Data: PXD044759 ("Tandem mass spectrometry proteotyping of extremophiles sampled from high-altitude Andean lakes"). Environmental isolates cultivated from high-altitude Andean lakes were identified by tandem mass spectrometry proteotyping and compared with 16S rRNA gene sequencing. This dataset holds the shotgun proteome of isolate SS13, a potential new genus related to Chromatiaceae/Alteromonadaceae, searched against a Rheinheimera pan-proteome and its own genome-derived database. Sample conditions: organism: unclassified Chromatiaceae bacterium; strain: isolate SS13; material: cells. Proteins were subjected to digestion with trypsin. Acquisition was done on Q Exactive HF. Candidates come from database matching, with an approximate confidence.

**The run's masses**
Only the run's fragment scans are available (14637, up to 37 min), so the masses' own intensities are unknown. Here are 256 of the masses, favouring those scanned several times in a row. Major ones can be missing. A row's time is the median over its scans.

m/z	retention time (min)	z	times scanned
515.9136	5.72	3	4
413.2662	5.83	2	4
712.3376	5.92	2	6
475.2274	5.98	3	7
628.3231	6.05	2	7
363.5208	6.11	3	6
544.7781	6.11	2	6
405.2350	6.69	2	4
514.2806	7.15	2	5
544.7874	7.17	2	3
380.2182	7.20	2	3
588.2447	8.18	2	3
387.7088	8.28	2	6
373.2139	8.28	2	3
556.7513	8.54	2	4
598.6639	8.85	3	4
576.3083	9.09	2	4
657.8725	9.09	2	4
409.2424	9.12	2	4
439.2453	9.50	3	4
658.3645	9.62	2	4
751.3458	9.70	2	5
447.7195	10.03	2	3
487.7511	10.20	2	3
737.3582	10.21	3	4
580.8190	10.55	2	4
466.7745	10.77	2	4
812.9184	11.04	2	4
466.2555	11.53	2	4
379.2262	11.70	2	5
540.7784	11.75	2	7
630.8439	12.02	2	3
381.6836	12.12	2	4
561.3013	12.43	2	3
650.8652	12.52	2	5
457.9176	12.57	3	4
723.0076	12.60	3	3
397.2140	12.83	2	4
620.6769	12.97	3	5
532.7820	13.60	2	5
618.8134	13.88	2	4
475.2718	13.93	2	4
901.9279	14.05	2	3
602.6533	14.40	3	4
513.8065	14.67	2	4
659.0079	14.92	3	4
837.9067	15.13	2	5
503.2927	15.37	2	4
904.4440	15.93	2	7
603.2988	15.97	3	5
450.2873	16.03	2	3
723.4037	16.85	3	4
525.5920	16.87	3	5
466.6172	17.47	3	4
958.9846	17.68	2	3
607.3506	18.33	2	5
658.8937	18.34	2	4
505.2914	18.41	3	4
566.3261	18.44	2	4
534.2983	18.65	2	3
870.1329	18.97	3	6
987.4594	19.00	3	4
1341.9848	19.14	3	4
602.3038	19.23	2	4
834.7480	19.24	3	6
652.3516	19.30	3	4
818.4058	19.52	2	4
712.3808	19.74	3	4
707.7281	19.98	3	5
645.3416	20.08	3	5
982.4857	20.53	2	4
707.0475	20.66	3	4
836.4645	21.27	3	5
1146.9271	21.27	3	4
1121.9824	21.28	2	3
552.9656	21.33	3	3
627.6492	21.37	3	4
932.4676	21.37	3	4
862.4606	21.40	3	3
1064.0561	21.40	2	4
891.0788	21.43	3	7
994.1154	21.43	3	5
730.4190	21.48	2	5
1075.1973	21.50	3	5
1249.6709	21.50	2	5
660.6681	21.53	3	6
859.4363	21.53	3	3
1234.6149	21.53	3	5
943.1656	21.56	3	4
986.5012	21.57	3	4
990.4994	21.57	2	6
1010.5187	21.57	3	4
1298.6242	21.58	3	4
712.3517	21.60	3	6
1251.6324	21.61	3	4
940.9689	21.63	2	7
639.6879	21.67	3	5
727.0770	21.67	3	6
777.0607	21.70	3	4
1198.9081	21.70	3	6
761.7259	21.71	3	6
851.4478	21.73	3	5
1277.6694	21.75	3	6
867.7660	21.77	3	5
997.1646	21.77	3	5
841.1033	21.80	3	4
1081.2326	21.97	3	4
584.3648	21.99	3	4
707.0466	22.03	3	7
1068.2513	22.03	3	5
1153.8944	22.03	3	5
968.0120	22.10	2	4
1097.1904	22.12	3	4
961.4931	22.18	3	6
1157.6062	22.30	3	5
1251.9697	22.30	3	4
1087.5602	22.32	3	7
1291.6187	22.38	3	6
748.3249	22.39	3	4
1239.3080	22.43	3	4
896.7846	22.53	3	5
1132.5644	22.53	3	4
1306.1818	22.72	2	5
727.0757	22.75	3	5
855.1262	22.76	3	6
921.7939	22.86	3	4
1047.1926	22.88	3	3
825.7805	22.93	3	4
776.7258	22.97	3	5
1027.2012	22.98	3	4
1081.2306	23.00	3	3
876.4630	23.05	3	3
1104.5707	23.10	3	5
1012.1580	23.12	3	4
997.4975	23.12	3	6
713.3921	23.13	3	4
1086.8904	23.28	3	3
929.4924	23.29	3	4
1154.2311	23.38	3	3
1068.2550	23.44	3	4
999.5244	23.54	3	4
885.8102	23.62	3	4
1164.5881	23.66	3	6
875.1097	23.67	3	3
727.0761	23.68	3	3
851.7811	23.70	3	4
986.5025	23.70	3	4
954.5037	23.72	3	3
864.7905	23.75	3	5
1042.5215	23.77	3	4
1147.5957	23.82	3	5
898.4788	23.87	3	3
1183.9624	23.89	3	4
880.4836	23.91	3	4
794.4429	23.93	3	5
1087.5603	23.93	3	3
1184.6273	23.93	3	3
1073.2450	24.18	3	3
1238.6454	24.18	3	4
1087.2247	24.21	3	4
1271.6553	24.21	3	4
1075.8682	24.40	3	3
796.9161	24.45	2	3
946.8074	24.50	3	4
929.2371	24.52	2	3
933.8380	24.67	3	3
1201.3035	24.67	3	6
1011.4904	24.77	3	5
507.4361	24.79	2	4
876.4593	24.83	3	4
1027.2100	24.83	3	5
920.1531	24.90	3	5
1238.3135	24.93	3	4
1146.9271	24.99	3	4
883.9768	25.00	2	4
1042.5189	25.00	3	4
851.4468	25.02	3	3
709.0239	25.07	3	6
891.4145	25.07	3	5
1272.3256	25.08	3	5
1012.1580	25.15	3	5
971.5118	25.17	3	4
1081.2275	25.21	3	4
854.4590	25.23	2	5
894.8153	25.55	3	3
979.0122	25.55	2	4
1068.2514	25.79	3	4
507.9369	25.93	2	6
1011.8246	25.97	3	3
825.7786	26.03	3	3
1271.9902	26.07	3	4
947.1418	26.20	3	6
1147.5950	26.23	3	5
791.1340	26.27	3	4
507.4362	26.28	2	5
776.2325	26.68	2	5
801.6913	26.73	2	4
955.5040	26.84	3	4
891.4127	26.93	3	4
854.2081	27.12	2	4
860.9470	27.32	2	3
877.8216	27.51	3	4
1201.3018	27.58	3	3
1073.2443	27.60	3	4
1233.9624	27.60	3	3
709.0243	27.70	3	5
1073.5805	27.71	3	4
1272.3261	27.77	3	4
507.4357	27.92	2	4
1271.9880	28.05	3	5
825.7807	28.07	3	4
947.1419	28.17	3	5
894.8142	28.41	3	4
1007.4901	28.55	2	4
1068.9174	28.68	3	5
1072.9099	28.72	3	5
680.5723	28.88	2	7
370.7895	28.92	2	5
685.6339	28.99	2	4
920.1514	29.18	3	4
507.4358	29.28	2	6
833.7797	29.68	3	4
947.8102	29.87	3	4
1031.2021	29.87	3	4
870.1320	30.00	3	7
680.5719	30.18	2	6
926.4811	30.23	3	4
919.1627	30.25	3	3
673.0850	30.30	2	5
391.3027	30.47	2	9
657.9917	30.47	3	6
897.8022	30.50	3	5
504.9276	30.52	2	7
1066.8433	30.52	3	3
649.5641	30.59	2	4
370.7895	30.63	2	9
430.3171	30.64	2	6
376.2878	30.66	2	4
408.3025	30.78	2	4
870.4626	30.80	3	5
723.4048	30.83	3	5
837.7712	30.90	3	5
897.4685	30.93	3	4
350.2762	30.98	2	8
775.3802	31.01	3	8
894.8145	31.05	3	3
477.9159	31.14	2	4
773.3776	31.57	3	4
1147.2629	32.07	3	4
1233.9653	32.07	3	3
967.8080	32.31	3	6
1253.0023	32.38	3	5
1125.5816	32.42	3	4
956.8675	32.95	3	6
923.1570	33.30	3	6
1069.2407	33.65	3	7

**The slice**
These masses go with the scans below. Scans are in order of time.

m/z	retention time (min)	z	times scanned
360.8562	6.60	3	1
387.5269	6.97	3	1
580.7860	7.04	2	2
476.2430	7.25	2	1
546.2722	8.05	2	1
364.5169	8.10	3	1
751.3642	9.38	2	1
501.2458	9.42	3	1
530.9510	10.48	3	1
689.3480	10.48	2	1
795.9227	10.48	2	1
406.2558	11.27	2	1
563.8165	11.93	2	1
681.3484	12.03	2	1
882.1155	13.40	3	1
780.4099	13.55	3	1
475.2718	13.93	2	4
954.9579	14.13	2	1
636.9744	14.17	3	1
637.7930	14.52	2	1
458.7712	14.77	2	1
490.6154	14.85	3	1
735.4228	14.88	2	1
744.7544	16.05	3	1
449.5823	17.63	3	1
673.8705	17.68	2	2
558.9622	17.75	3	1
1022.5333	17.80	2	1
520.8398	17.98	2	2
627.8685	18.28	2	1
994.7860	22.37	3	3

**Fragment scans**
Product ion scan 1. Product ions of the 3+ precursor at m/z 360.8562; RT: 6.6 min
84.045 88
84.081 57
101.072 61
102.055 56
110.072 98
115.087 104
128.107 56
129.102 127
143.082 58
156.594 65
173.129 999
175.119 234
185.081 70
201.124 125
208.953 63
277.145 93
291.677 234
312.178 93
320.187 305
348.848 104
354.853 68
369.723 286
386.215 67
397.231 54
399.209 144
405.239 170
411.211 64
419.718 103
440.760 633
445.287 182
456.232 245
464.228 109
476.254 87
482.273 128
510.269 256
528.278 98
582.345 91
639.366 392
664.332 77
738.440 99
Top hit: ELREPGSHR (confidence 99%)
Ion assignments: 84.045 -> immonium E-H2O | 102.055 -> a1 | 110.072 -> immonium H | 156.594 -> y2^2 | 175.119 -> y1 | 277.145 -> y5^2 | 312.178 -> y2 | 354.853 -> precursor-H2O^3 | 399.209 -> y3 | 419.718 -> y7^2 | 456.232 -> y4 | 510.269 -> b4-H2O | 528.278 -> b4

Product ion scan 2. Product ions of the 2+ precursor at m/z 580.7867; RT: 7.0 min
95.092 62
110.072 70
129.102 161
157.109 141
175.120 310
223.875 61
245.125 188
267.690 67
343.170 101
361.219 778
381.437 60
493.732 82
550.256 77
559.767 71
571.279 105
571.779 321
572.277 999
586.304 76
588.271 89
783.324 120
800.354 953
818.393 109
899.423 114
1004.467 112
Top hit: RGETSGPDVSR (confidence 99%)
Ion assignments: 157.109 -> y1-H2O | 175.120 -> y1 | 245.125 -> y2-NH3 | 343.170 -> b3 | 361.219 -> y3 | 493.732 -> b10^2 | 571.779 -> precursor-H2O^2 | 572.277 -> precursor-NH3^2 | 588.271 -> b6 | 783.324 -> b8-NH3 | 800.354 -> b8 | 818.393 -> y8 | 899.423 -> b9 | 1004.467 -> y10

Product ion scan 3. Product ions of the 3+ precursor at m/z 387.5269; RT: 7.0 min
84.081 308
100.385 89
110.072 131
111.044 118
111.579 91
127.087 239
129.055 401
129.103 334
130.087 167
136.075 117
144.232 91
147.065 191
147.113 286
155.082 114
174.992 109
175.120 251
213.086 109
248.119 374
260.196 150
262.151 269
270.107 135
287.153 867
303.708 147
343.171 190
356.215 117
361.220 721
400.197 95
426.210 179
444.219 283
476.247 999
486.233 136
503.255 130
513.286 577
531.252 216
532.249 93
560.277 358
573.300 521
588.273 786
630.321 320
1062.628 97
The same neutral mass as scan 2, in a different charge state and at about the same time. Recurring here: scan 2's b3, b6, y1 and y3.
Top hit: RGETSGPDVSR (confidence 99%)
Ion assignments: 127.087 -> int GP-CO | 155.082 -> int GP | 175.120 -> y1 | 213.086 -> int PD | 262.151 -> y2 | 270.107 -> int GPD | 287.153 -> y5^2 | 343.171 -> b3 | 361.220 -> y3 | 426.210 -> b4-H2O | 444.219 -> b4 | 476.247 -> y4 | 503.255 -> a5 | 531.252 -> b5 | 560.277 -> a6 | 573.300 -> y5 | 588.273 -> b6 | 630.321 -> y6

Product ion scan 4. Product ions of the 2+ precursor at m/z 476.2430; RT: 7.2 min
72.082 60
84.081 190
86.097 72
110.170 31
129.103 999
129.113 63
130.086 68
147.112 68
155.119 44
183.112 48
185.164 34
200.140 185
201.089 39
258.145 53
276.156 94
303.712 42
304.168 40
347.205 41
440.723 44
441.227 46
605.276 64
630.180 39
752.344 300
Top hit: AKFEAEEK (confidence 90%)
Ion assignments: 84.081 -> immonium K-NH3 | 129.103 -> y1-H2O | 130.086 -> y1-NH3 | 147.112 -> y1 | 183.112 -> b2-NH3 | 200.140 -> b2 | 258.145 -> y2-H2O | 276.156 -> y2 | 347.205 -> b3 | 440.723 -> y7^2 | 441.227 -> y7^2 isotope | 605.276 -> y5 | 752.344 -> y6

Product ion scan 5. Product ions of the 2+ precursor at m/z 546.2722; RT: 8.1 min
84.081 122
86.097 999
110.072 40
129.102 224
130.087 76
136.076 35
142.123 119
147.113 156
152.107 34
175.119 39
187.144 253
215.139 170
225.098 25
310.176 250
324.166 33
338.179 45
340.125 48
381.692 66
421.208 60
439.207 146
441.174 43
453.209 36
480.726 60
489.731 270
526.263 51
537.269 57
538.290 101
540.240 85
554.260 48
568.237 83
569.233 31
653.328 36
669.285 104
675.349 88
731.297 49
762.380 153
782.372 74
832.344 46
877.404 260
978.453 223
Top hit: ITDSHVEYK (confidence 99%)
Ion assignments: 84.081 -> immonium K-NH3 | 86.097 -> immonium L/I | 110.072 -> immonium H | 129.102 -> y1-H2O | 130.087 -> y1-NH3 | 136.076 -> immonium Y | 147.113 -> y1 | 187.144 -> a2 | 215.139 -> b2 | 225.098 -> int SH | 310.176 -> y2 | 324.166 -> int SHV | 338.179 -> y5^2 | 340.125 -> int DSH | 381.692 -> y6^2 | 421.208 -> y3-H2O | 439.207 -> y7^2 | 441.174 -> int TDSH | 453.209 -> int SHVE | 480.726 -> y8-H2O^2 | 489.731 -> y8^2 | 526.263 -> a5 | 537.269 -> precursor-H2O^2 | 538.290 -> y4 | 554.260 -> b5 | 653.328 -> b6 | 675.349 -> y5 | 762.380 -> y6 | 782.372 -> b7 | 877.404 -> y7 | 978.453 -> y8

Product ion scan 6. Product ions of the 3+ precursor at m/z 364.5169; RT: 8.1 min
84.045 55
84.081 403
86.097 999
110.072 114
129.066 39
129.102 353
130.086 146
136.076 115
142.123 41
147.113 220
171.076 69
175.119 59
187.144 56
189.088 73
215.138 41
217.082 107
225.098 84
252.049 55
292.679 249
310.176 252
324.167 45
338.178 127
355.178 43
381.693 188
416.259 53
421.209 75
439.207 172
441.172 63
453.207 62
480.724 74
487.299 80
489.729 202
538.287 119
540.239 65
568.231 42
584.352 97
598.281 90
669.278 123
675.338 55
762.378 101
The same neutral mass as scan 5, at another charge and at about the same time. The peaks in common include scan 5's y1, y2, y4, y5^2, y6, y6^2, y7^2 and y8^2.
Top hit: ITDSHVEYK (confidence 99%)
Ion assignments: 84.045 -> immonium E-H2O | 84.081 -> immonium K-NH3 | 86.097 -> immonium L/I | 110.072 -> immonium H | 129.102 -> y1-H2O | 130.086 -> y1-NH3 | 136.076 -> immonium Y | 147.113 -> y1 | 187.144 -> a2 | 189.088 -> int TD-CO | 215.138 -> b2 | 217.082 -> int TD | 225.098 -> int SH | 310.176 -> y2 | 324.167 -> int SHV | 338.178 -> y5^2 | 381.693 -> y6^2 | 421.209 -> y3-H2O | 439.207 -> y7^2 | 441.172 -> int TDSH | 453.207 -> int SHVE | 480.724 -> y8-H2O^2 | 489.729 -> y8^2 | 538.287 -> y4 | 762.378 -> y6

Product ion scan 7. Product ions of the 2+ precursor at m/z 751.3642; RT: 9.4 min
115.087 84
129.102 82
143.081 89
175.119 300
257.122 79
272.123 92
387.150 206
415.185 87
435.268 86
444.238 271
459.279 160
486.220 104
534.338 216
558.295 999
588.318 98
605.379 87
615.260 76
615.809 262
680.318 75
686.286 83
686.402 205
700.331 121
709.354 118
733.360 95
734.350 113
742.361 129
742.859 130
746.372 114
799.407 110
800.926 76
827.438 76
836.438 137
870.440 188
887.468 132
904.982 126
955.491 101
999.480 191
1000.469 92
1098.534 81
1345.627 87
Top hit: AAEDVEAVEEQRR (confidence 99%)
Ion assignments: 115.087 -> a2 | 143.081 -> b2 | 175.119 -> y1 | 272.123 -> b3 | 387.150 -> b4 | 415.185 -> int AEDV | 444.238 -> y7^2 | 459.279 -> y3 | 486.220 -> b5 | 558.295 -> y9^2 | 588.318 -> y4 | 615.260 -> b6 | 615.809 -> y10^2 | 680.318 -> y11^2 | 686.286 -> b7 | 700.331 -> y5-NH3 | 742.361 -> precursor-H2O^2 | 742.859 -> precursor-NH3^2 | 799.407 -> y6-NH3 | 870.440 -> y7-NH3 | 887.468 -> y7 | 999.480 -> y8-NH3 | 1098.534 -> y9-NH3

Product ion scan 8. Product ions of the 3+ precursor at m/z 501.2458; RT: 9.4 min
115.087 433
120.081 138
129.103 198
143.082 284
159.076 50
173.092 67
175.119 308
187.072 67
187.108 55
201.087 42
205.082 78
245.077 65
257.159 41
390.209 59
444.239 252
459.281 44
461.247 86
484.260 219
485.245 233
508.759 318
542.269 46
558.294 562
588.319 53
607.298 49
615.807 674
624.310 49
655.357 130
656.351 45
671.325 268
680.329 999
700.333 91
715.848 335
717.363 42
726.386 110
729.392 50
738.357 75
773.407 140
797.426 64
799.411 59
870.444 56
Same neutral mass as scan 7, in a different charge state and at about the same time. Shared peaks include that scan's b2, y1, y3, y4, y7^2, y9^2, y10^2 and y11^2.
Top hit: AAEDVEAVEEQRR (confidence 99%)
Ion assignments: 115.087 -> a2 | 143.082 -> b2 | 173.092 -> int AE-CO | 175.119 -> y1 | 201.087 -> int AE | 245.077 -> int ED | 444.239 -> y7^2 | 459.281 -> y3 | 508.759 -> y8^2 | 558.294 -> y9^2 | 588.319 -> y4 | 607.298 -> y10-NH3^2 | 615.807 -> y10^2 | 671.325 -> y11-H2O^2 | 680.329 -> y11^2 | 700.333 -> y5-NH3 | 715.848 -> y12^2 | 717.363 -> y5 | 799.411 -> y6-NH3 | 870.444 -> y7-NH3

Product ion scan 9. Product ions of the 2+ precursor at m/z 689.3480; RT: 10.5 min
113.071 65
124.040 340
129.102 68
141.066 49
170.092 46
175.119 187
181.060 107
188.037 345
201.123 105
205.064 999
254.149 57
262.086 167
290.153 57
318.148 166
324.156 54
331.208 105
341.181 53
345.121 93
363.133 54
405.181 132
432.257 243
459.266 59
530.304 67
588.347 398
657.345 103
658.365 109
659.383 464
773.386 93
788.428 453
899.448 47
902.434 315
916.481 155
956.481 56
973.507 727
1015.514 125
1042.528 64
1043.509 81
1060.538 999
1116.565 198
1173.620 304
Top hit: GM[Oxidation]ISGQEAGVTGVR (confidence 90%)
Ion assignments: 141.066 -> b2-CH4SO | 175.119 -> y1 | 201.123 -> int IS | 205.064 -> b2 | 254.149 -> b3-CH4SO | 290.153 -> a3 | 318.148 -> b3 | 331.208 -> y3 | 341.181 -> b4-CH4SO | 405.181 -> b4 | 432.257 -> y4 | 588.347 -> y6 | 657.345 -> precursor-CH4SO^2 | 659.383 -> y7 | 788.428 -> y8 | 916.481 -> y9 | 956.481 -> y10-NH3 | 973.507 -> y10 | 1042.528 -> y11-H2O | 1043.509 -> y11-NH3 | 1060.538 -> y11 | 1173.620 -> y12

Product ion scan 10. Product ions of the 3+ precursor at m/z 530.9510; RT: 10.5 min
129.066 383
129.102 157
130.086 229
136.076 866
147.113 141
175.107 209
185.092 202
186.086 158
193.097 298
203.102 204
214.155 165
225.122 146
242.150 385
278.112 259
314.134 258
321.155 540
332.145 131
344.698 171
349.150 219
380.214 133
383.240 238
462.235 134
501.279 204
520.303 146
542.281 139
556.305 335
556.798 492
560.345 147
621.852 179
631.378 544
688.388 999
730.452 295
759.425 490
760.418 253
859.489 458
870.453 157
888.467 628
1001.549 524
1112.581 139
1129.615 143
Top hit: AGGYIQIEAPAHHVK (confidence 99%)
Ion assignments: 129.066 -> b2 | 129.102 -> y1-H2O | 130.086 -> y1-NH3 | 136.076 -> immonium Y | 147.113 -> y1 | 186.086 -> b3 | 214.155 -> int IQ-CO | 242.150 -> int IQ | 278.112 -> int GGY | 321.155 -> a4 | 344.698 -> y6^2 | 349.150 -> b4 | 380.214 -> y7^2 | 383.240 -> y3 | 462.235 -> b5 | 501.279 -> y9^2 | 520.303 -> y4 | 542.281 -> int PAHHV | 556.305 -> y10-H2O^2 | 556.798 -> y10-NH3^2 | 621.852 -> y11^2 | 688.388 -> y6 | 759.425 -> y7 | 870.453 -> y8-H2O | 888.467 -> y8 | 1001.549 -> y9 | 1112.581 -> y10-NH3 | 1129.615 -> y10

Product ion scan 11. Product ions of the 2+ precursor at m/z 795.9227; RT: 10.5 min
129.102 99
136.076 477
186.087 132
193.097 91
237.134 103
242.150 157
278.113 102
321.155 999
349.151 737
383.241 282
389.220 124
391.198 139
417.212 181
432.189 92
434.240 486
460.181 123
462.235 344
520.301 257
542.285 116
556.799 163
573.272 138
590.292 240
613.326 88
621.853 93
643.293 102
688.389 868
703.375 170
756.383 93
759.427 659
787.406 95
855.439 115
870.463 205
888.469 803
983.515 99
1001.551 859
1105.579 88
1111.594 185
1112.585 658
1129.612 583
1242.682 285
Same neutral mass as scan 10, in a different charge state and at about the same time. Recurring here: that scan's y3, y4, y6, y7, y8, y9, y10 and y11^2.
Top hit: AGGYIQIEAPAHHVK (confidence 99%)
Ion assignments: 129.102 -> y1-H2O | 136.076 -> immonium Y | 186.087 -> b3 | 237.134 -> int HV | 242.150 -> int IQ | 278.113 -> int GGY | 321.155 -> a4 | 349.151 -> b4 | 383.241 -> y3 | 391.198 -> int GGYI | 434.240 -> a5 | 462.235 -> b5 | 520.301 -> y4 | 542.285 -> int PAHHV | 556.799 -> y10-NH3^2 | 573.272 -> b6-NH3 | 590.292 -> b6 | 621.853 -> y11^2 | 688.389 -> y6 | 703.375 -> b7 | 759.427 -> y7 | 787.406 -> precursor-NH3^2 | 870.463 -> y8-H2O | 888.469 -> y8 | 1001.551 -> y9 | 1111.594 -> y10-H2O | 1112.585 -> y10-NH3 | 1129.612 -> y10

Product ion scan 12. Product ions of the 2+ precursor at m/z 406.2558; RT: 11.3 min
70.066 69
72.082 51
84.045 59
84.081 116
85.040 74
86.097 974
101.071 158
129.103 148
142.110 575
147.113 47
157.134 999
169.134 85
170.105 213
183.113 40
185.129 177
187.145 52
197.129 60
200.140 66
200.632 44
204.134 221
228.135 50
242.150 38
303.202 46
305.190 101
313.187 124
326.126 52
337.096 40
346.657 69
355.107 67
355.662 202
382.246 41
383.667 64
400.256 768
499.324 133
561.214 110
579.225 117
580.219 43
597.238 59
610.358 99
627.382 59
Top hit: AIQVPVGK (confidence 99%)
Ion assignments: 70.066 -> immonium P | 72.082 -> immonium V | 84.045 -> immonium Q-NH3 | 84.081 -> immonium K-NH3 | 86.097 -> immonium L/I | 101.071 -> immonium Q | 129.103 -> y1-H2O | 147.113 -> y1 | 157.134 -> a2 | 169.134 -> int VP-CO | 185.129 -> b2 | 197.129 -> int VP | 200.140 -> int QV-CO | 200.632 -> y4^2 | 204.134 -> y2 | 228.135 -> int QV | 242.150 -> int IQ | 303.202 -> y3 | 313.187 -> b3 | 382.246 -> y4-H2O | 400.256 -> y4 | 499.324 -> y5 | 610.358 -> y6-NH3 | 627.382 -> y6

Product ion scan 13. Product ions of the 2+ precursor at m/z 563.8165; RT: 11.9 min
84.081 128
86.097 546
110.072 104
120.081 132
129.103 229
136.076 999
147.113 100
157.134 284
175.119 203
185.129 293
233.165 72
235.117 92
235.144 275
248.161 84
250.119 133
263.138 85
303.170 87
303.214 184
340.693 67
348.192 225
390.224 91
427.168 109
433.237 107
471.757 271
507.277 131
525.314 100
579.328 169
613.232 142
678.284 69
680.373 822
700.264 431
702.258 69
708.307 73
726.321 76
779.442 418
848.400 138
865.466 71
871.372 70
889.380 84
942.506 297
Top hit: LAYVTFEKR (confidence 99%)
Ion assignments: 84.081 -> immonium K-NH3 | 86.097 -> immonium L/I | 120.081 -> immonium F | 136.076 -> immonium Y | 157.134 -> a2 | 175.119 -> y1 | 185.129 -> b2 | 235.144 -> int YV-CO | 263.138 -> int YV | 303.214 -> y2 | 340.693 -> y5^2 | 348.192 -> b3 | 390.224 -> y6^2 | 471.757 -> y7^2 | 507.277 -> y8^2 | 579.328 -> y4 | 680.373 -> y5 | 779.442 -> y6 | 942.506 -> y7

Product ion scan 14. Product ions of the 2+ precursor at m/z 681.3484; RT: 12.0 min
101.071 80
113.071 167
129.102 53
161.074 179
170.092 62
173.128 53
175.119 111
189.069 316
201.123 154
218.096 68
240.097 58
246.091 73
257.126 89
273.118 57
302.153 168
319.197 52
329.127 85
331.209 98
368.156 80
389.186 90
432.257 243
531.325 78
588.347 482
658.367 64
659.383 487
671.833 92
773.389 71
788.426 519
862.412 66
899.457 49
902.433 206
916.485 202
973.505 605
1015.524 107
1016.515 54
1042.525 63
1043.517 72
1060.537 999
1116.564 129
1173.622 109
Against scan 9, this peptide measures about 16.00 Da lighter. Shared peaks include scan 9's y4, y6, y7, y8, y9, y10, y11 and y12. Shifted by that mass: that scan's b2 to 189.069, b3 to 302.153, b4 to 389.186.
Top hit: GMISGQEAGVTGVR (confidence 99%)
Ion assignments: 101.071 -> immonium Q | 161.074 -> a2 | 173.128 -> int IS-CO | 175.119 -> y1 | 189.069 -> b2 | 201.123 -> int IS | 273.118 -> int SGQ | 302.153 -> b3 | 331.209 -> y3 | 389.186 -> b4 | 432.257 -> y4 | 531.325 -> y5 | 588.347 -> y6 | 659.383 -> y7 | 788.426 -> y8 | 899.457 -> y9-NH3 | 916.485 -> y9 | 973.505 -> y10 | 1042.525 -> y11-H2O | 1043.517 -> y11-NH3 | 1060.537 -> y11 | 1173.622 -> y12

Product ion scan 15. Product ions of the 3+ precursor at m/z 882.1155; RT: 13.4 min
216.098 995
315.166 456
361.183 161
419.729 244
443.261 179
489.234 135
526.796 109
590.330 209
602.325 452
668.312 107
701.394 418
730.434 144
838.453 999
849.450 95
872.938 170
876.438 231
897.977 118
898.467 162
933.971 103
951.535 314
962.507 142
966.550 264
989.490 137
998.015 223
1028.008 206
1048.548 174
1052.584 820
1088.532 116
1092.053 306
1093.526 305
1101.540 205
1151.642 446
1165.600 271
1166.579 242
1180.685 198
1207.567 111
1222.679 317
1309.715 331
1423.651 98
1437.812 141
Top hit: KSQVFSTAEDNQSAVTIHVLQGER (confidence 99%)
Ion assignments: 216.098 -> int SQ | 315.166 -> int SQV | 361.183 -> y3 | 419.729 -> y7^2 | 443.261 -> b4 | 526.796 -> y9^2 | 590.330 -> b5 | 602.325 -> y5 | 668.312 -> b12^2 | 701.394 -> y6 | 838.453 -> y7 | 849.450 -> b8 | 876.438 -> precursor-NH3^3 | 933.971 -> y17^2 | 951.535 -> y8 | 1028.008 -> y19^2 | 1052.584 -> y9 | 1093.526 -> b10 | 1101.540 -> y20^2 | 1151.642 -> y10 | 1207.567 -> b11 | 1222.679 -> y11 | 1309.715 -> y12

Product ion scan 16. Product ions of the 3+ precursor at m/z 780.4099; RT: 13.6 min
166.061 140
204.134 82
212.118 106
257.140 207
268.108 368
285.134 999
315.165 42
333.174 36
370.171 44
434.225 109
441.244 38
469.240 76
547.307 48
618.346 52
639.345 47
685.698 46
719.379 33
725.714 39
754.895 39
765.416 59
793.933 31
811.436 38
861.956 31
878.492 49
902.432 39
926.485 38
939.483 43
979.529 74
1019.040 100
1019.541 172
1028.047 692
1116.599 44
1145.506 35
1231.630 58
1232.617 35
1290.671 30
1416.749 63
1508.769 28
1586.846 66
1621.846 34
Top hit: FHPGTNVGIGKDHTLFALTEGK (confidence 99%)
Ion assignments: 204.134 -> y2 | 257.140 -> a2 | 285.134 -> b2 | 315.165 -> y3-H2O | 333.174 -> y3 | 370.171 -> int PGTN | 434.225 -> y4 | 469.240 -> int PGTNV | 547.307 -> y5 | 618.346 -> y6 | 685.698 -> y20^3 | 765.416 -> y7 | 793.933 -> y15^2 | 878.492 -> y8 | 1019.040 -> y20-H2O^2 | 1019.541 -> y20-NH3^2 | 1028.047 -> y20^2 | 1116.599 -> y10 | 1231.630 -> y11 | 1416.749 -> y13 | 1586.846 -> y15

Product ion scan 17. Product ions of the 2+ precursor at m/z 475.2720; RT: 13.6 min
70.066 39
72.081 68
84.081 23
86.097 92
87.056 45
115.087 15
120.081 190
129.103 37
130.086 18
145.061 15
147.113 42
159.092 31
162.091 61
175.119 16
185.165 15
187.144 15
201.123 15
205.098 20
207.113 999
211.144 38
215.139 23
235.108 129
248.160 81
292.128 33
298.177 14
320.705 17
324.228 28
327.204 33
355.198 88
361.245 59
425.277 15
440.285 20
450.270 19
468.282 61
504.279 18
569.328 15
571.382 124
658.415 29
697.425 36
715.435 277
Top hit: SFGSPLITK (confidence 99%)
Ion assignments: 70.066 -> immonium P | 84.081 -> immonium K-NH3 | 86.097 -> immonium L/I | 120.081 -> immonium F | 129.103 -> y1-H2O | 130.086 -> y1-NH3 | 145.061 -> int GS | 147.113 -> y1 | 187.144 -> int IT-CO | 205.098 -> int FG | 207.113 -> a2 | 211.144 -> int PL | 215.139 -> int IT | 235.108 -> b2 | 248.160 -> y2 | 292.128 -> b3 | 298.177 -> int SPL | 320.705 -> y6-H2O^2 | 324.228 -> int PLI | 355.198 -> int GSPL | 361.245 -> y3 | 425.277 -> int PLIT | 571.382 -> y5 | 658.415 -> y6 | 697.425 -> y7-H2O | 715.435 -> y7

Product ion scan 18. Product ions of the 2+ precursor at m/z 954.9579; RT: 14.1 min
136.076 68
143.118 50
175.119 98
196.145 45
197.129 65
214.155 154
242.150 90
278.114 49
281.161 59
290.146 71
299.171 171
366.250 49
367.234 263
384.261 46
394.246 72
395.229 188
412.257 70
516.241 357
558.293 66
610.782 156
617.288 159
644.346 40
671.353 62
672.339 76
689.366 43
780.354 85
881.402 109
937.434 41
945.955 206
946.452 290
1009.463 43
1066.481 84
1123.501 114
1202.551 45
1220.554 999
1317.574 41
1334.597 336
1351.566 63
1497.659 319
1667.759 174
Top hit: QIGIYNPGGQTYTPEDR (confidence 99%)
Ion assignments: 136.076 -> immonium Y | 175.119 -> y1 | 214.155 -> a2 | 242.150 -> b2 | 278.114 -> int YN | 281.161 -> b3-H2O | 290.146 -> y2 | 299.171 -> b3 | 384.261 -> a4 | 394.246 -> b4-H2O | 395.229 -> b4-NH3 | 412.257 -> b4 | 516.241 -> y4 | 558.293 -> b5-NH3 | 610.782 -> y11^2 | 617.288 -> y5 | 671.353 -> b6-H2O | 672.339 -> b6-NH3 | 689.366 -> b6 | 780.354 -> y6 | 881.402 -> y7 | 945.955 -> precursor-H2O^2 | 946.452 -> precursor-NH3^2 | 1009.463 -> y8 | 1066.481 -> y9 | 1123.501 -> y10 | 1202.551 -> y11-H2O | 1220.554 -> y11 | 1317.574 -> y12-NH3 | 1334.597 -> y12 | 1497.659 -> y13 | 1667.759 -> y15

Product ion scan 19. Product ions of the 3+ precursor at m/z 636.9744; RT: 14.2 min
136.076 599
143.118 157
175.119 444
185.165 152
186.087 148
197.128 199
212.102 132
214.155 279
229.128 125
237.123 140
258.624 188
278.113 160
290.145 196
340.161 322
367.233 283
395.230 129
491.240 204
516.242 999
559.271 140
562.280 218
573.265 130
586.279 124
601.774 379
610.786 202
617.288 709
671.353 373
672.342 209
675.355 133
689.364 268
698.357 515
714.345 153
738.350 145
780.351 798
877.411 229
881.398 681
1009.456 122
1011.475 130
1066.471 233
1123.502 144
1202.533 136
The same neutral mass as scan 18, at another charge and at about the same time. Shared peaks include scan 18's y4, y5, y6, y7, y8, y9, y10 and y11^2.
Top hit: QIGIYNPGGQTYTPEDR (confidence 99%)
Ion assignments: 136.076 -> immonium Y | 175.119 -> y1 | 186.087 -> int GQ | 212.102 -> int NP | 214.155 -> a2 | 258.624 -> y4^2 | 278.113 -> int YN | 290.145 -> y2 | 340.161 -> int PGGQ | 395.230 -> b4-NH3 | 516.242 -> y4 | 601.774 -> y11-H2O^2 | 610.786 -> y11^2 | 617.288 -> y5 | 671.353 -> b6-H2O | 672.342 -> b6-NH3 | 689.364 -> b6 | 780.351 -> y6 | 881.398 -> y7 | 1009.456 -> y8 | 1066.471 -> y9 | 1123.502 -> y10 | 1202.533 -> y11-H2O

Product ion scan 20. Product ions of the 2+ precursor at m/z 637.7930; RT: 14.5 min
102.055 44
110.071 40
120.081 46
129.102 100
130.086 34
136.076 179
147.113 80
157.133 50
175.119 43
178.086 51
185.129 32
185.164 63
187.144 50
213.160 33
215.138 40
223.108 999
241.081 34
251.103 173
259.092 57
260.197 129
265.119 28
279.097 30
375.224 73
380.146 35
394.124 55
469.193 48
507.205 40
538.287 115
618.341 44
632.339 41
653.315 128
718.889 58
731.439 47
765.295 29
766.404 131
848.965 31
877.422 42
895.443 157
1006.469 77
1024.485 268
Top hit: SYEELDYDLK (confidence 99%)
Ion assignments: 102.055 -> immonium E | 129.102 -> y1-H2O | 130.086 -> y1-NH3 | 136.076 -> immonium Y | 147.113 -> y1 | 223.108 -> a2 | 241.081 -> int EE-H2O | 251.103 -> b2 | 259.092 -> int EE | 260.197 -> y2 | 279.097 -> int DY | 375.224 -> y3 | 380.146 -> b3 | 394.124 -> int DYD | 538.287 -> y4 | 653.315 -> y5 | 766.404 -> y6 | 895.443 -> y7 | 1006.469 -> y8-H2O | 1024.485 -> y8

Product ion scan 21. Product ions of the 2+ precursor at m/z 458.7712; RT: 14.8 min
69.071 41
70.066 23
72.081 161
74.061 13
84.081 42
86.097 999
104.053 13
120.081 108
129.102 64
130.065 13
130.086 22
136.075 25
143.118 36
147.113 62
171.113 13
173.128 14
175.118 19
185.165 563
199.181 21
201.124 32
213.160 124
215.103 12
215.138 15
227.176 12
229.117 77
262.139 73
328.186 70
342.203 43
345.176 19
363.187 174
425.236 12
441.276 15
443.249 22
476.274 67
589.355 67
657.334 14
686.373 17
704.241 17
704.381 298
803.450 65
Top hit: IVDLLTDK (confidence 99%)
Ion assignments: 72.081 -> immonium V | 74.061 -> immonium T | 84.081 -> immonium K-NH3 | 86.097 -> immonium L/I | 129.102 -> y1-H2O | 130.086 -> y1-NH3 | 147.113 -> y1 | 185.165 -> a2 | 199.181 -> int LL-CO | 201.124 -> int DL-CO | 213.160 -> b2 | 215.103 -> int VD | 215.138 -> int LT | 227.176 -> int LL | 229.117 -> int DL | 262.139 -> y2 | 328.186 -> b3 | 342.203 -> int DLL | 345.176 -> y3-H2O | 363.187 -> y3 | 443.249 -> int DLLT | 476.274 -> y4 | 589.355 -> y5 | 686.373 -> y6-H2O | 704.381 -> y6 | 803.450 -> y7

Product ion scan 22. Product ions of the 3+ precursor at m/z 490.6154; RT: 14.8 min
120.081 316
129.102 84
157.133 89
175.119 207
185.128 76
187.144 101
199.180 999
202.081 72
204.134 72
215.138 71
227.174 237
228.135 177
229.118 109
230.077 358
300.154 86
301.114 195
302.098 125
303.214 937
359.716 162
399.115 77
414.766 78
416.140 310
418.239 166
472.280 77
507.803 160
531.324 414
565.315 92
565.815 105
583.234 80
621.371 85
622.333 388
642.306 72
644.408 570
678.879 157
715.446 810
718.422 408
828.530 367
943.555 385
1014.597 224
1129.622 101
Top hit: LLNDADLAIIDKR (confidence 99%)
Ion assignments: 157.133 -> int LA-CO | 175.119 -> y1 | 185.128 -> int LA | 199.180 -> a2 | 202.081 -> int ND-CO | 227.174 -> b2 | 228.135 -> int LN | 229.118 -> int DL | 230.077 -> int ND | 300.154 -> int ADL | 301.114 -> int NDA | 302.098 -> int DAD | 303.214 -> y2 | 414.766 -> y7^2 | 416.140 -> int NDAD | 418.239 -> y3 | 472.280 -> y8^2 | 507.803 -> y9^2 | 531.324 -> y4 | 565.315 -> y10^2 | 565.815 -> y10^2 isotope | 622.333 -> y11^2 | 642.306 -> b6 | 644.408 -> y5 | 678.879 -> y12^2 | 715.446 -> y6 | 828.530 -> y7 | 943.555 -> y8 | 1014.597 -> y9 | 1129.622 -> y10

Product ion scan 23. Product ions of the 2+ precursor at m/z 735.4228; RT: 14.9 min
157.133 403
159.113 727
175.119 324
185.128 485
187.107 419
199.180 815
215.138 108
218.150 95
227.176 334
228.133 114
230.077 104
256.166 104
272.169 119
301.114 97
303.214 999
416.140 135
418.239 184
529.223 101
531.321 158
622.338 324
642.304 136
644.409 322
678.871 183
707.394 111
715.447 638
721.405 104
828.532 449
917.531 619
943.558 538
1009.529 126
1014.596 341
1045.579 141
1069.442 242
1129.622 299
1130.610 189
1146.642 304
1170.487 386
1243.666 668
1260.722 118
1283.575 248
The same neutral mass as scan 22, in a different charge state and at about the same time. The peaks in common include scan 22's y5, y6, y7, y8, y9, y10, y11^2 and y12^2.
Top hit: LLNDADLAIIDKR (confidence 99%)
Ion assignments: 157.133 -> int LA-CO | 175.119 -> y1 | 185.128 -> int LA | 199.180 -> a2 | 227.176 -> b2 | 228.133 -> int LN | 230.077 -> int ND | 301.114 -> int NDA | 303.214 -> y2 | 416.140 -> int NDAD | 418.239 -> y3 | 531.321 -> y4 | 622.338 -> y11^2 | 642.304 -> b6 | 644.409 -> y5 | 678.871 -> y12^2 | 715.447 -> y6 | 828.532 -> y7 | 943.558 -> y8 | 1014.596 -> y9 | 1129.622 -> y10 | 1243.666 -> y11

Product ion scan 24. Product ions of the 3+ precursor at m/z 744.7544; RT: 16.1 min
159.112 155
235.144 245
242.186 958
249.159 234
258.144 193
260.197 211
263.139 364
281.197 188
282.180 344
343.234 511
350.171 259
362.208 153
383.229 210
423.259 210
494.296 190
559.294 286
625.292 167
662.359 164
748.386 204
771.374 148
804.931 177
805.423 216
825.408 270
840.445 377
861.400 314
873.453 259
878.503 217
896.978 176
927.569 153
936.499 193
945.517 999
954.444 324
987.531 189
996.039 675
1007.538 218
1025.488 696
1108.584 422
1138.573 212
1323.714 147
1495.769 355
Top hit: KTIPHSHPILTLHTRHTSR (confidence 35%)
Ion assignments: 343.234 -> b3 | 423.259 -> b4-NH3 | 896.978 -> y15^2 | 936.499 -> y16-H2O^2 | 1007.538 -> y8 | 1108.584 -> y9

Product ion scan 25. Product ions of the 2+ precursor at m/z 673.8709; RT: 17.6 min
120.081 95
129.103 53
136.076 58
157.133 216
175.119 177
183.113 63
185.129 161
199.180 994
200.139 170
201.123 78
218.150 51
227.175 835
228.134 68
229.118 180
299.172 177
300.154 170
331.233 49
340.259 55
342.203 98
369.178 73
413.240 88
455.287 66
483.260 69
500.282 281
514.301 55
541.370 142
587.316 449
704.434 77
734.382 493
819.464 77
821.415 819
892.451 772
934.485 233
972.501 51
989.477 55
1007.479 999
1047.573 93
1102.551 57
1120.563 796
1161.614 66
Top hit: LLLDASFSPVER (confidence 99%)
Ion assignments: 120.081 -> immonium F | 175.119 -> y1 | 199.180 -> a2 | 201.123 -> int LD-CO | 227.175 -> b2 | 229.118 -> int LD | 300.154 -> int LDA | 340.259 -> b3 | 342.203 -> int LLD | 413.240 -> int LLDA | 455.287 -> b4 | 483.260 -> y4-NH3 | 500.282 -> y4 | 587.316 -> y5 | 734.382 -> y6 | 821.415 -> y7 | 892.451 -> y8 | 989.477 -> y9-H2O | 1007.479 -> y9 | 1102.551 -> y10-H2O | 1120.563 -> y10

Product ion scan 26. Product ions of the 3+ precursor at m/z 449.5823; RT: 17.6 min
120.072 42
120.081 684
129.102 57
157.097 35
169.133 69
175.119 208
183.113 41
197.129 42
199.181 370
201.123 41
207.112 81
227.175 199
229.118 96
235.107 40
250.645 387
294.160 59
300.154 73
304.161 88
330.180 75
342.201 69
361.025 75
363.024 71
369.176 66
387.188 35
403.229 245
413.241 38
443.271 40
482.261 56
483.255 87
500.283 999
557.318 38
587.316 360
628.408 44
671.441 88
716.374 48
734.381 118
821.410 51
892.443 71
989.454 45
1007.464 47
Same neutral mass as scan 25, in a different charge state and at about the same time. Recurring here: scan 25's b2, y1, y4, y5, y6, y7 and y8.
Top hit: LLLDASFSPVER (confidence 99%)
Ion assignments: 120.081 -> immonium F | 169.133 -> int PV-CO | 175.119 -> y1 | 197.129 -> int PV | 199.181 -> a2 | 201.123 -> int LD-CO | 207.112 -> int SF-CO | 227.175 -> b2 | 229.118 -> int LD | 235.107 -> int SF | 250.645 -> y4^2 | 294.160 -> y5^2 | 300.154 -> int LDA | 304.161 -> y2 | 342.201 -> int LLD | 387.188 -> int LDAS | 403.229 -> y3 | 413.241 -> int LLDA | 483.255 -> y4-NH3 | 500.283 -> y4 | 587.316 -> y5 | 716.374 -> y6-H2O | 734.381 -> y6 | 821.410 -> y7 | 892.443 -> y8

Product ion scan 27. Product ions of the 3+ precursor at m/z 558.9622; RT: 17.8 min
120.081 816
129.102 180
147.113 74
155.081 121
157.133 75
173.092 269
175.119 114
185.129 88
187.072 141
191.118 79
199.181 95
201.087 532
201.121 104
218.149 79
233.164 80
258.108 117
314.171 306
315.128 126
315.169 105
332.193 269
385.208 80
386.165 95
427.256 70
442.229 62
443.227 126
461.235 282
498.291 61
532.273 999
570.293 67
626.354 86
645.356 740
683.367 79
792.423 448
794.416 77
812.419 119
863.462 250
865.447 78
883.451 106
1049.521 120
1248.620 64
Top hit: AELLAGAGEAFLAENAK (confidence 99%)
Ion assignments: 120.081 -> immonium F | 129.102 -> y1-H2O | 147.113 -> y1 | 157.133 -> int LA-CO | 173.092 -> a2 | 185.129 -> int LA | 187.072 -> int GE | 201.087 -> b2 | 201.121 -> y2-NH3 | 218.149 -> y2 | 258.108 -> int AGE | 314.171 -> b3 | 315.128 -> int AEN | 315.169 -> y3-NH3 | 332.193 -> y3 | 386.165 -> int AENA | 427.256 -> b4 | 443.227 -> y4-H2O | 461.235 -> y4 | 498.291 -> b5 | 532.273 -> y5 | 626.354 -> b7 | 645.356 -> y6 | 683.367 -> b8 | 792.423 -> y7 | 812.419 -> b9 | 863.462 -> y8 | 865.447 -> b10-H2O | 883.451 -> b10 | 1049.521 -> y10 | 1248.620 -> y13

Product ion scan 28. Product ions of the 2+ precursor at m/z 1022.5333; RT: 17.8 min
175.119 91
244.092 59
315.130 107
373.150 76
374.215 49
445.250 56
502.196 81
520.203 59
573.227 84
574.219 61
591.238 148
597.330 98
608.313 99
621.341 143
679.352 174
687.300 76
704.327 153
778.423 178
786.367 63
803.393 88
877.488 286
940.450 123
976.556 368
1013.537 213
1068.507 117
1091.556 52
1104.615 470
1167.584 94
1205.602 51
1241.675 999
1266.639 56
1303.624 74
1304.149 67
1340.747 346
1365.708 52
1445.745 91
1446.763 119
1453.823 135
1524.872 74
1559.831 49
Top hit: EFNEALVHQVVVAYAAGAR (confidence 99%)
Ion assignments: 175.119 -> y1 | 244.092 -> int NE | 315.130 -> int NEA | 373.150 -> b3-H2O | 374.215 -> y4 | 445.250 -> y5 | 502.196 -> b4-H2O | 520.203 -> b4 | 573.227 -> b5-H2O | 574.219 -> b5-NH3 | 591.238 -> b5 | 608.313 -> y6 | 621.341 -> y12^2 | 679.352 -> y7 | 687.300 -> b6-NH3 | 704.327 -> b6 | 778.423 -> y8 | 786.367 -> b7-NH3 | 803.393 -> b7 | 877.488 -> y9 | 940.450 -> b8 | 976.556 -> y10 | 1013.537 -> precursor-H2O^2 | 1068.507 -> b9 | 1104.615 -> y11 | 1167.584 -> b10 | 1241.675 -> y12 | 1266.639 -> b11 | 1340.747 -> y13 | 1365.708 -> b12 | 1453.823 -> y14 | 1524.872 -> y15

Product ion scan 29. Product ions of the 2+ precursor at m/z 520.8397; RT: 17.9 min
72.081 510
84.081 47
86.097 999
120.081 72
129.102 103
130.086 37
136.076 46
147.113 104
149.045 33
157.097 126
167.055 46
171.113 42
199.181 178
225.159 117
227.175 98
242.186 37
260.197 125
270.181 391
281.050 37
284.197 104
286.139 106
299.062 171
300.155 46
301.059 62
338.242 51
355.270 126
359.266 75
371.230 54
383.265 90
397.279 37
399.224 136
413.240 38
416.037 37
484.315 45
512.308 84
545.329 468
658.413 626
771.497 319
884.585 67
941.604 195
Top hit: VGLLLGEVIK (confidence 99%)
Ion assignments: 72.081 -> immonium V | 84.081 -> immonium K-NH3 | 86.097 -> immonium L/I | 129.102 -> a2 | 130.086 -> y1-NH3 | 147.113 -> y1 | 157.097 -> b2 | 171.113 -> int GL | 199.181 -> int LL-CO | 227.175 -> int LL | 242.186 -> a3 | 260.197 -> y2 | 270.181 -> b3 | 284.197 -> int GLL | 286.139 -> int GEV | 300.155 -> int LGE | 355.270 -> a4 | 359.266 -> y3 | 383.265 -> b4 | 397.279 -> int GLLL | 399.224 -> int LGEV | 413.240 -> int LLGE | 545.329 -> y5 | 658.413 -> y6 | 771.497 -> y7 | 884.585 -> y8 | 941.604 -> y9

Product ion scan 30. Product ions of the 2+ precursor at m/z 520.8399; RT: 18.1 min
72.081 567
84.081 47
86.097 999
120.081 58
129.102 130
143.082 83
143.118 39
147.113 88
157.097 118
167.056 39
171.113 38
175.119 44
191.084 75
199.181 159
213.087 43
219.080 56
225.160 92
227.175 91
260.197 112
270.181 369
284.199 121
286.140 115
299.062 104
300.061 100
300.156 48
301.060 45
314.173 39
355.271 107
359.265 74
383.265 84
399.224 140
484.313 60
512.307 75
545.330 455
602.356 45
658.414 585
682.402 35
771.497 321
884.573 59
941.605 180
The same precursor as scan 29 and at about the same time. Shared peaks include that scan's y1, y2, y3, y5, y6, y7, y8 and y9.
Top hit: VGLLLGEVIK (confidence 99%)
Ion assignments: 72.081 -> immonium V | 84.081 -> immonium K-NH3 | 86.097 -> immonium L/I | 129.102 -> a2 | 143.118 -> int GL-CO | 147.113 -> y1 | 157.097 -> b2 | 171.113 -> int GL | 199.181 -> int LL-CO | 227.175 -> int LL | 260.197 -> y2 | 270.181 -> b3 | 284.199 -> int GLL | 286.140 -> int GEV | 300.156 -> int LGE | 355.271 -> a4 | 359.265 -> y3 | 383.265 -> b4 | 399.224 -> int LGEV | 545.330 -> y5 | 658.414 -> y6 | 771.497 -> y7 | 884.573 -> y8 | 941.605 -> y9

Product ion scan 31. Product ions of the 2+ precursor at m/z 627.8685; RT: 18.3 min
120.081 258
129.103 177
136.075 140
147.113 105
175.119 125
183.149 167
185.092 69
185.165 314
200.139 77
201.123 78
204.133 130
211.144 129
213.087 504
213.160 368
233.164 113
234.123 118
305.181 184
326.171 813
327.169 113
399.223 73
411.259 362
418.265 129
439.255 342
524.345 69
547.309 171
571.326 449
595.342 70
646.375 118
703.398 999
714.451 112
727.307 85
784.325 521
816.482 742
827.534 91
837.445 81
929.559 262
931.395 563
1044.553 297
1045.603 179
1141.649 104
Top hit: LPDIIGVELTGK (confidence 99%)
Ion assignments: 129.103 -> y1-H2O | 147.113 -> y1 | 183.149 -> a2 | 185.092 -> int PD-CO | 204.133 -> y2 | 211.144 -> b2 | 213.087 -> int PD | 305.181 -> y3 | 326.171 -> b3 | 399.223 -> int DIIG | 411.259 -> a4 | 418.265 -> y4 | 439.255 -> b4 | 547.309 -> y5 | 571.326 -> y11^2 | 595.342 -> int PDIIGV | 646.375 -> y6 | 703.398 -> y7 | 816.482 -> y8 | 929.559 -> y9 | 1141.649 -> y11

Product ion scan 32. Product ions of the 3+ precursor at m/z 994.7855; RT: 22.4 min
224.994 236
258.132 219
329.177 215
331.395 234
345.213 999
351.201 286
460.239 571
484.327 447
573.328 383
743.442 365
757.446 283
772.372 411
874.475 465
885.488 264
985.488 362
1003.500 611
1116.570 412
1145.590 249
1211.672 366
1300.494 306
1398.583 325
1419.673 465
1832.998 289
Top hit: EGSGNYGYNAATDVYGDMLEMGILDPTK as its M+1 isotope (confidence 85%)
Ion assignments: 345.213 -> y3 | 460.239 -> y4 | 573.328 -> y5 | 743.442 -> y7 | 874.475 -> y8 | 985.488 -> y9-H2O | 1003.500 -> y9 | 1300.494 -> b13 | 1419.673 -> y13

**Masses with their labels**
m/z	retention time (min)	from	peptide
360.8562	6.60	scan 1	ELREPGSHR
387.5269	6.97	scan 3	RGETSGPDVSR
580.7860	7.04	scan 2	RGETSGPDVSR
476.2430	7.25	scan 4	AKFEAEEK
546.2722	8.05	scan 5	ITDSHVEYK
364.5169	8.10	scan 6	ITDSHVEYK
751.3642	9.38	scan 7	AAEDVEAVEEQRR
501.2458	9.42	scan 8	AAEDVEAVEEQRR
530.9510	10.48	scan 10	AGGYIQIEAPAHHVK
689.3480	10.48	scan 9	GM[Oxidation]ISGQEAGVTGVR
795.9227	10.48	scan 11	AGGYIQIEAPAHHVK
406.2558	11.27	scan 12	AIQVPVGK
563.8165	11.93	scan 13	LAYVTFEKR
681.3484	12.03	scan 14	GMISGQEAGVTGVR
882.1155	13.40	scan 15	KSQVFSTAEDNQSAVTIHVLQGER
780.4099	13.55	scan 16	FHPGTNVGIGKDHTLFALTEGK
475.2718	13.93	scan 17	SFGSPLITK
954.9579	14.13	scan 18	QIGIYNPGGQTYTPEDR
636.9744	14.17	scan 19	QIGIYNPGGQTYTPEDR
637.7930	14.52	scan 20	SYEELDYDLK
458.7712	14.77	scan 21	IVDLLTDK
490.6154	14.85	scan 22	LLNDADLAIIDKR
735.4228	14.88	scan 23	LLNDADLAIIDKR
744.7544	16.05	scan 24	KTIPHSHPILTLHTRHTSR (only a guess)
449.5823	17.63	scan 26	LLLDASFSPVER
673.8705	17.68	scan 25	LLLDASFSPVER
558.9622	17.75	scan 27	AELLAGAGEAFLAENAK
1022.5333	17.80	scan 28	EFNEALVHQVVVAYAAGAR
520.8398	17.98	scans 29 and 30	VGLLLGEVIK
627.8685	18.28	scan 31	LPDIIGVELTGK
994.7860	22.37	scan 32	EGSGNYGYNAATDVYGDMLEMGILDPTK as its M+1 isotope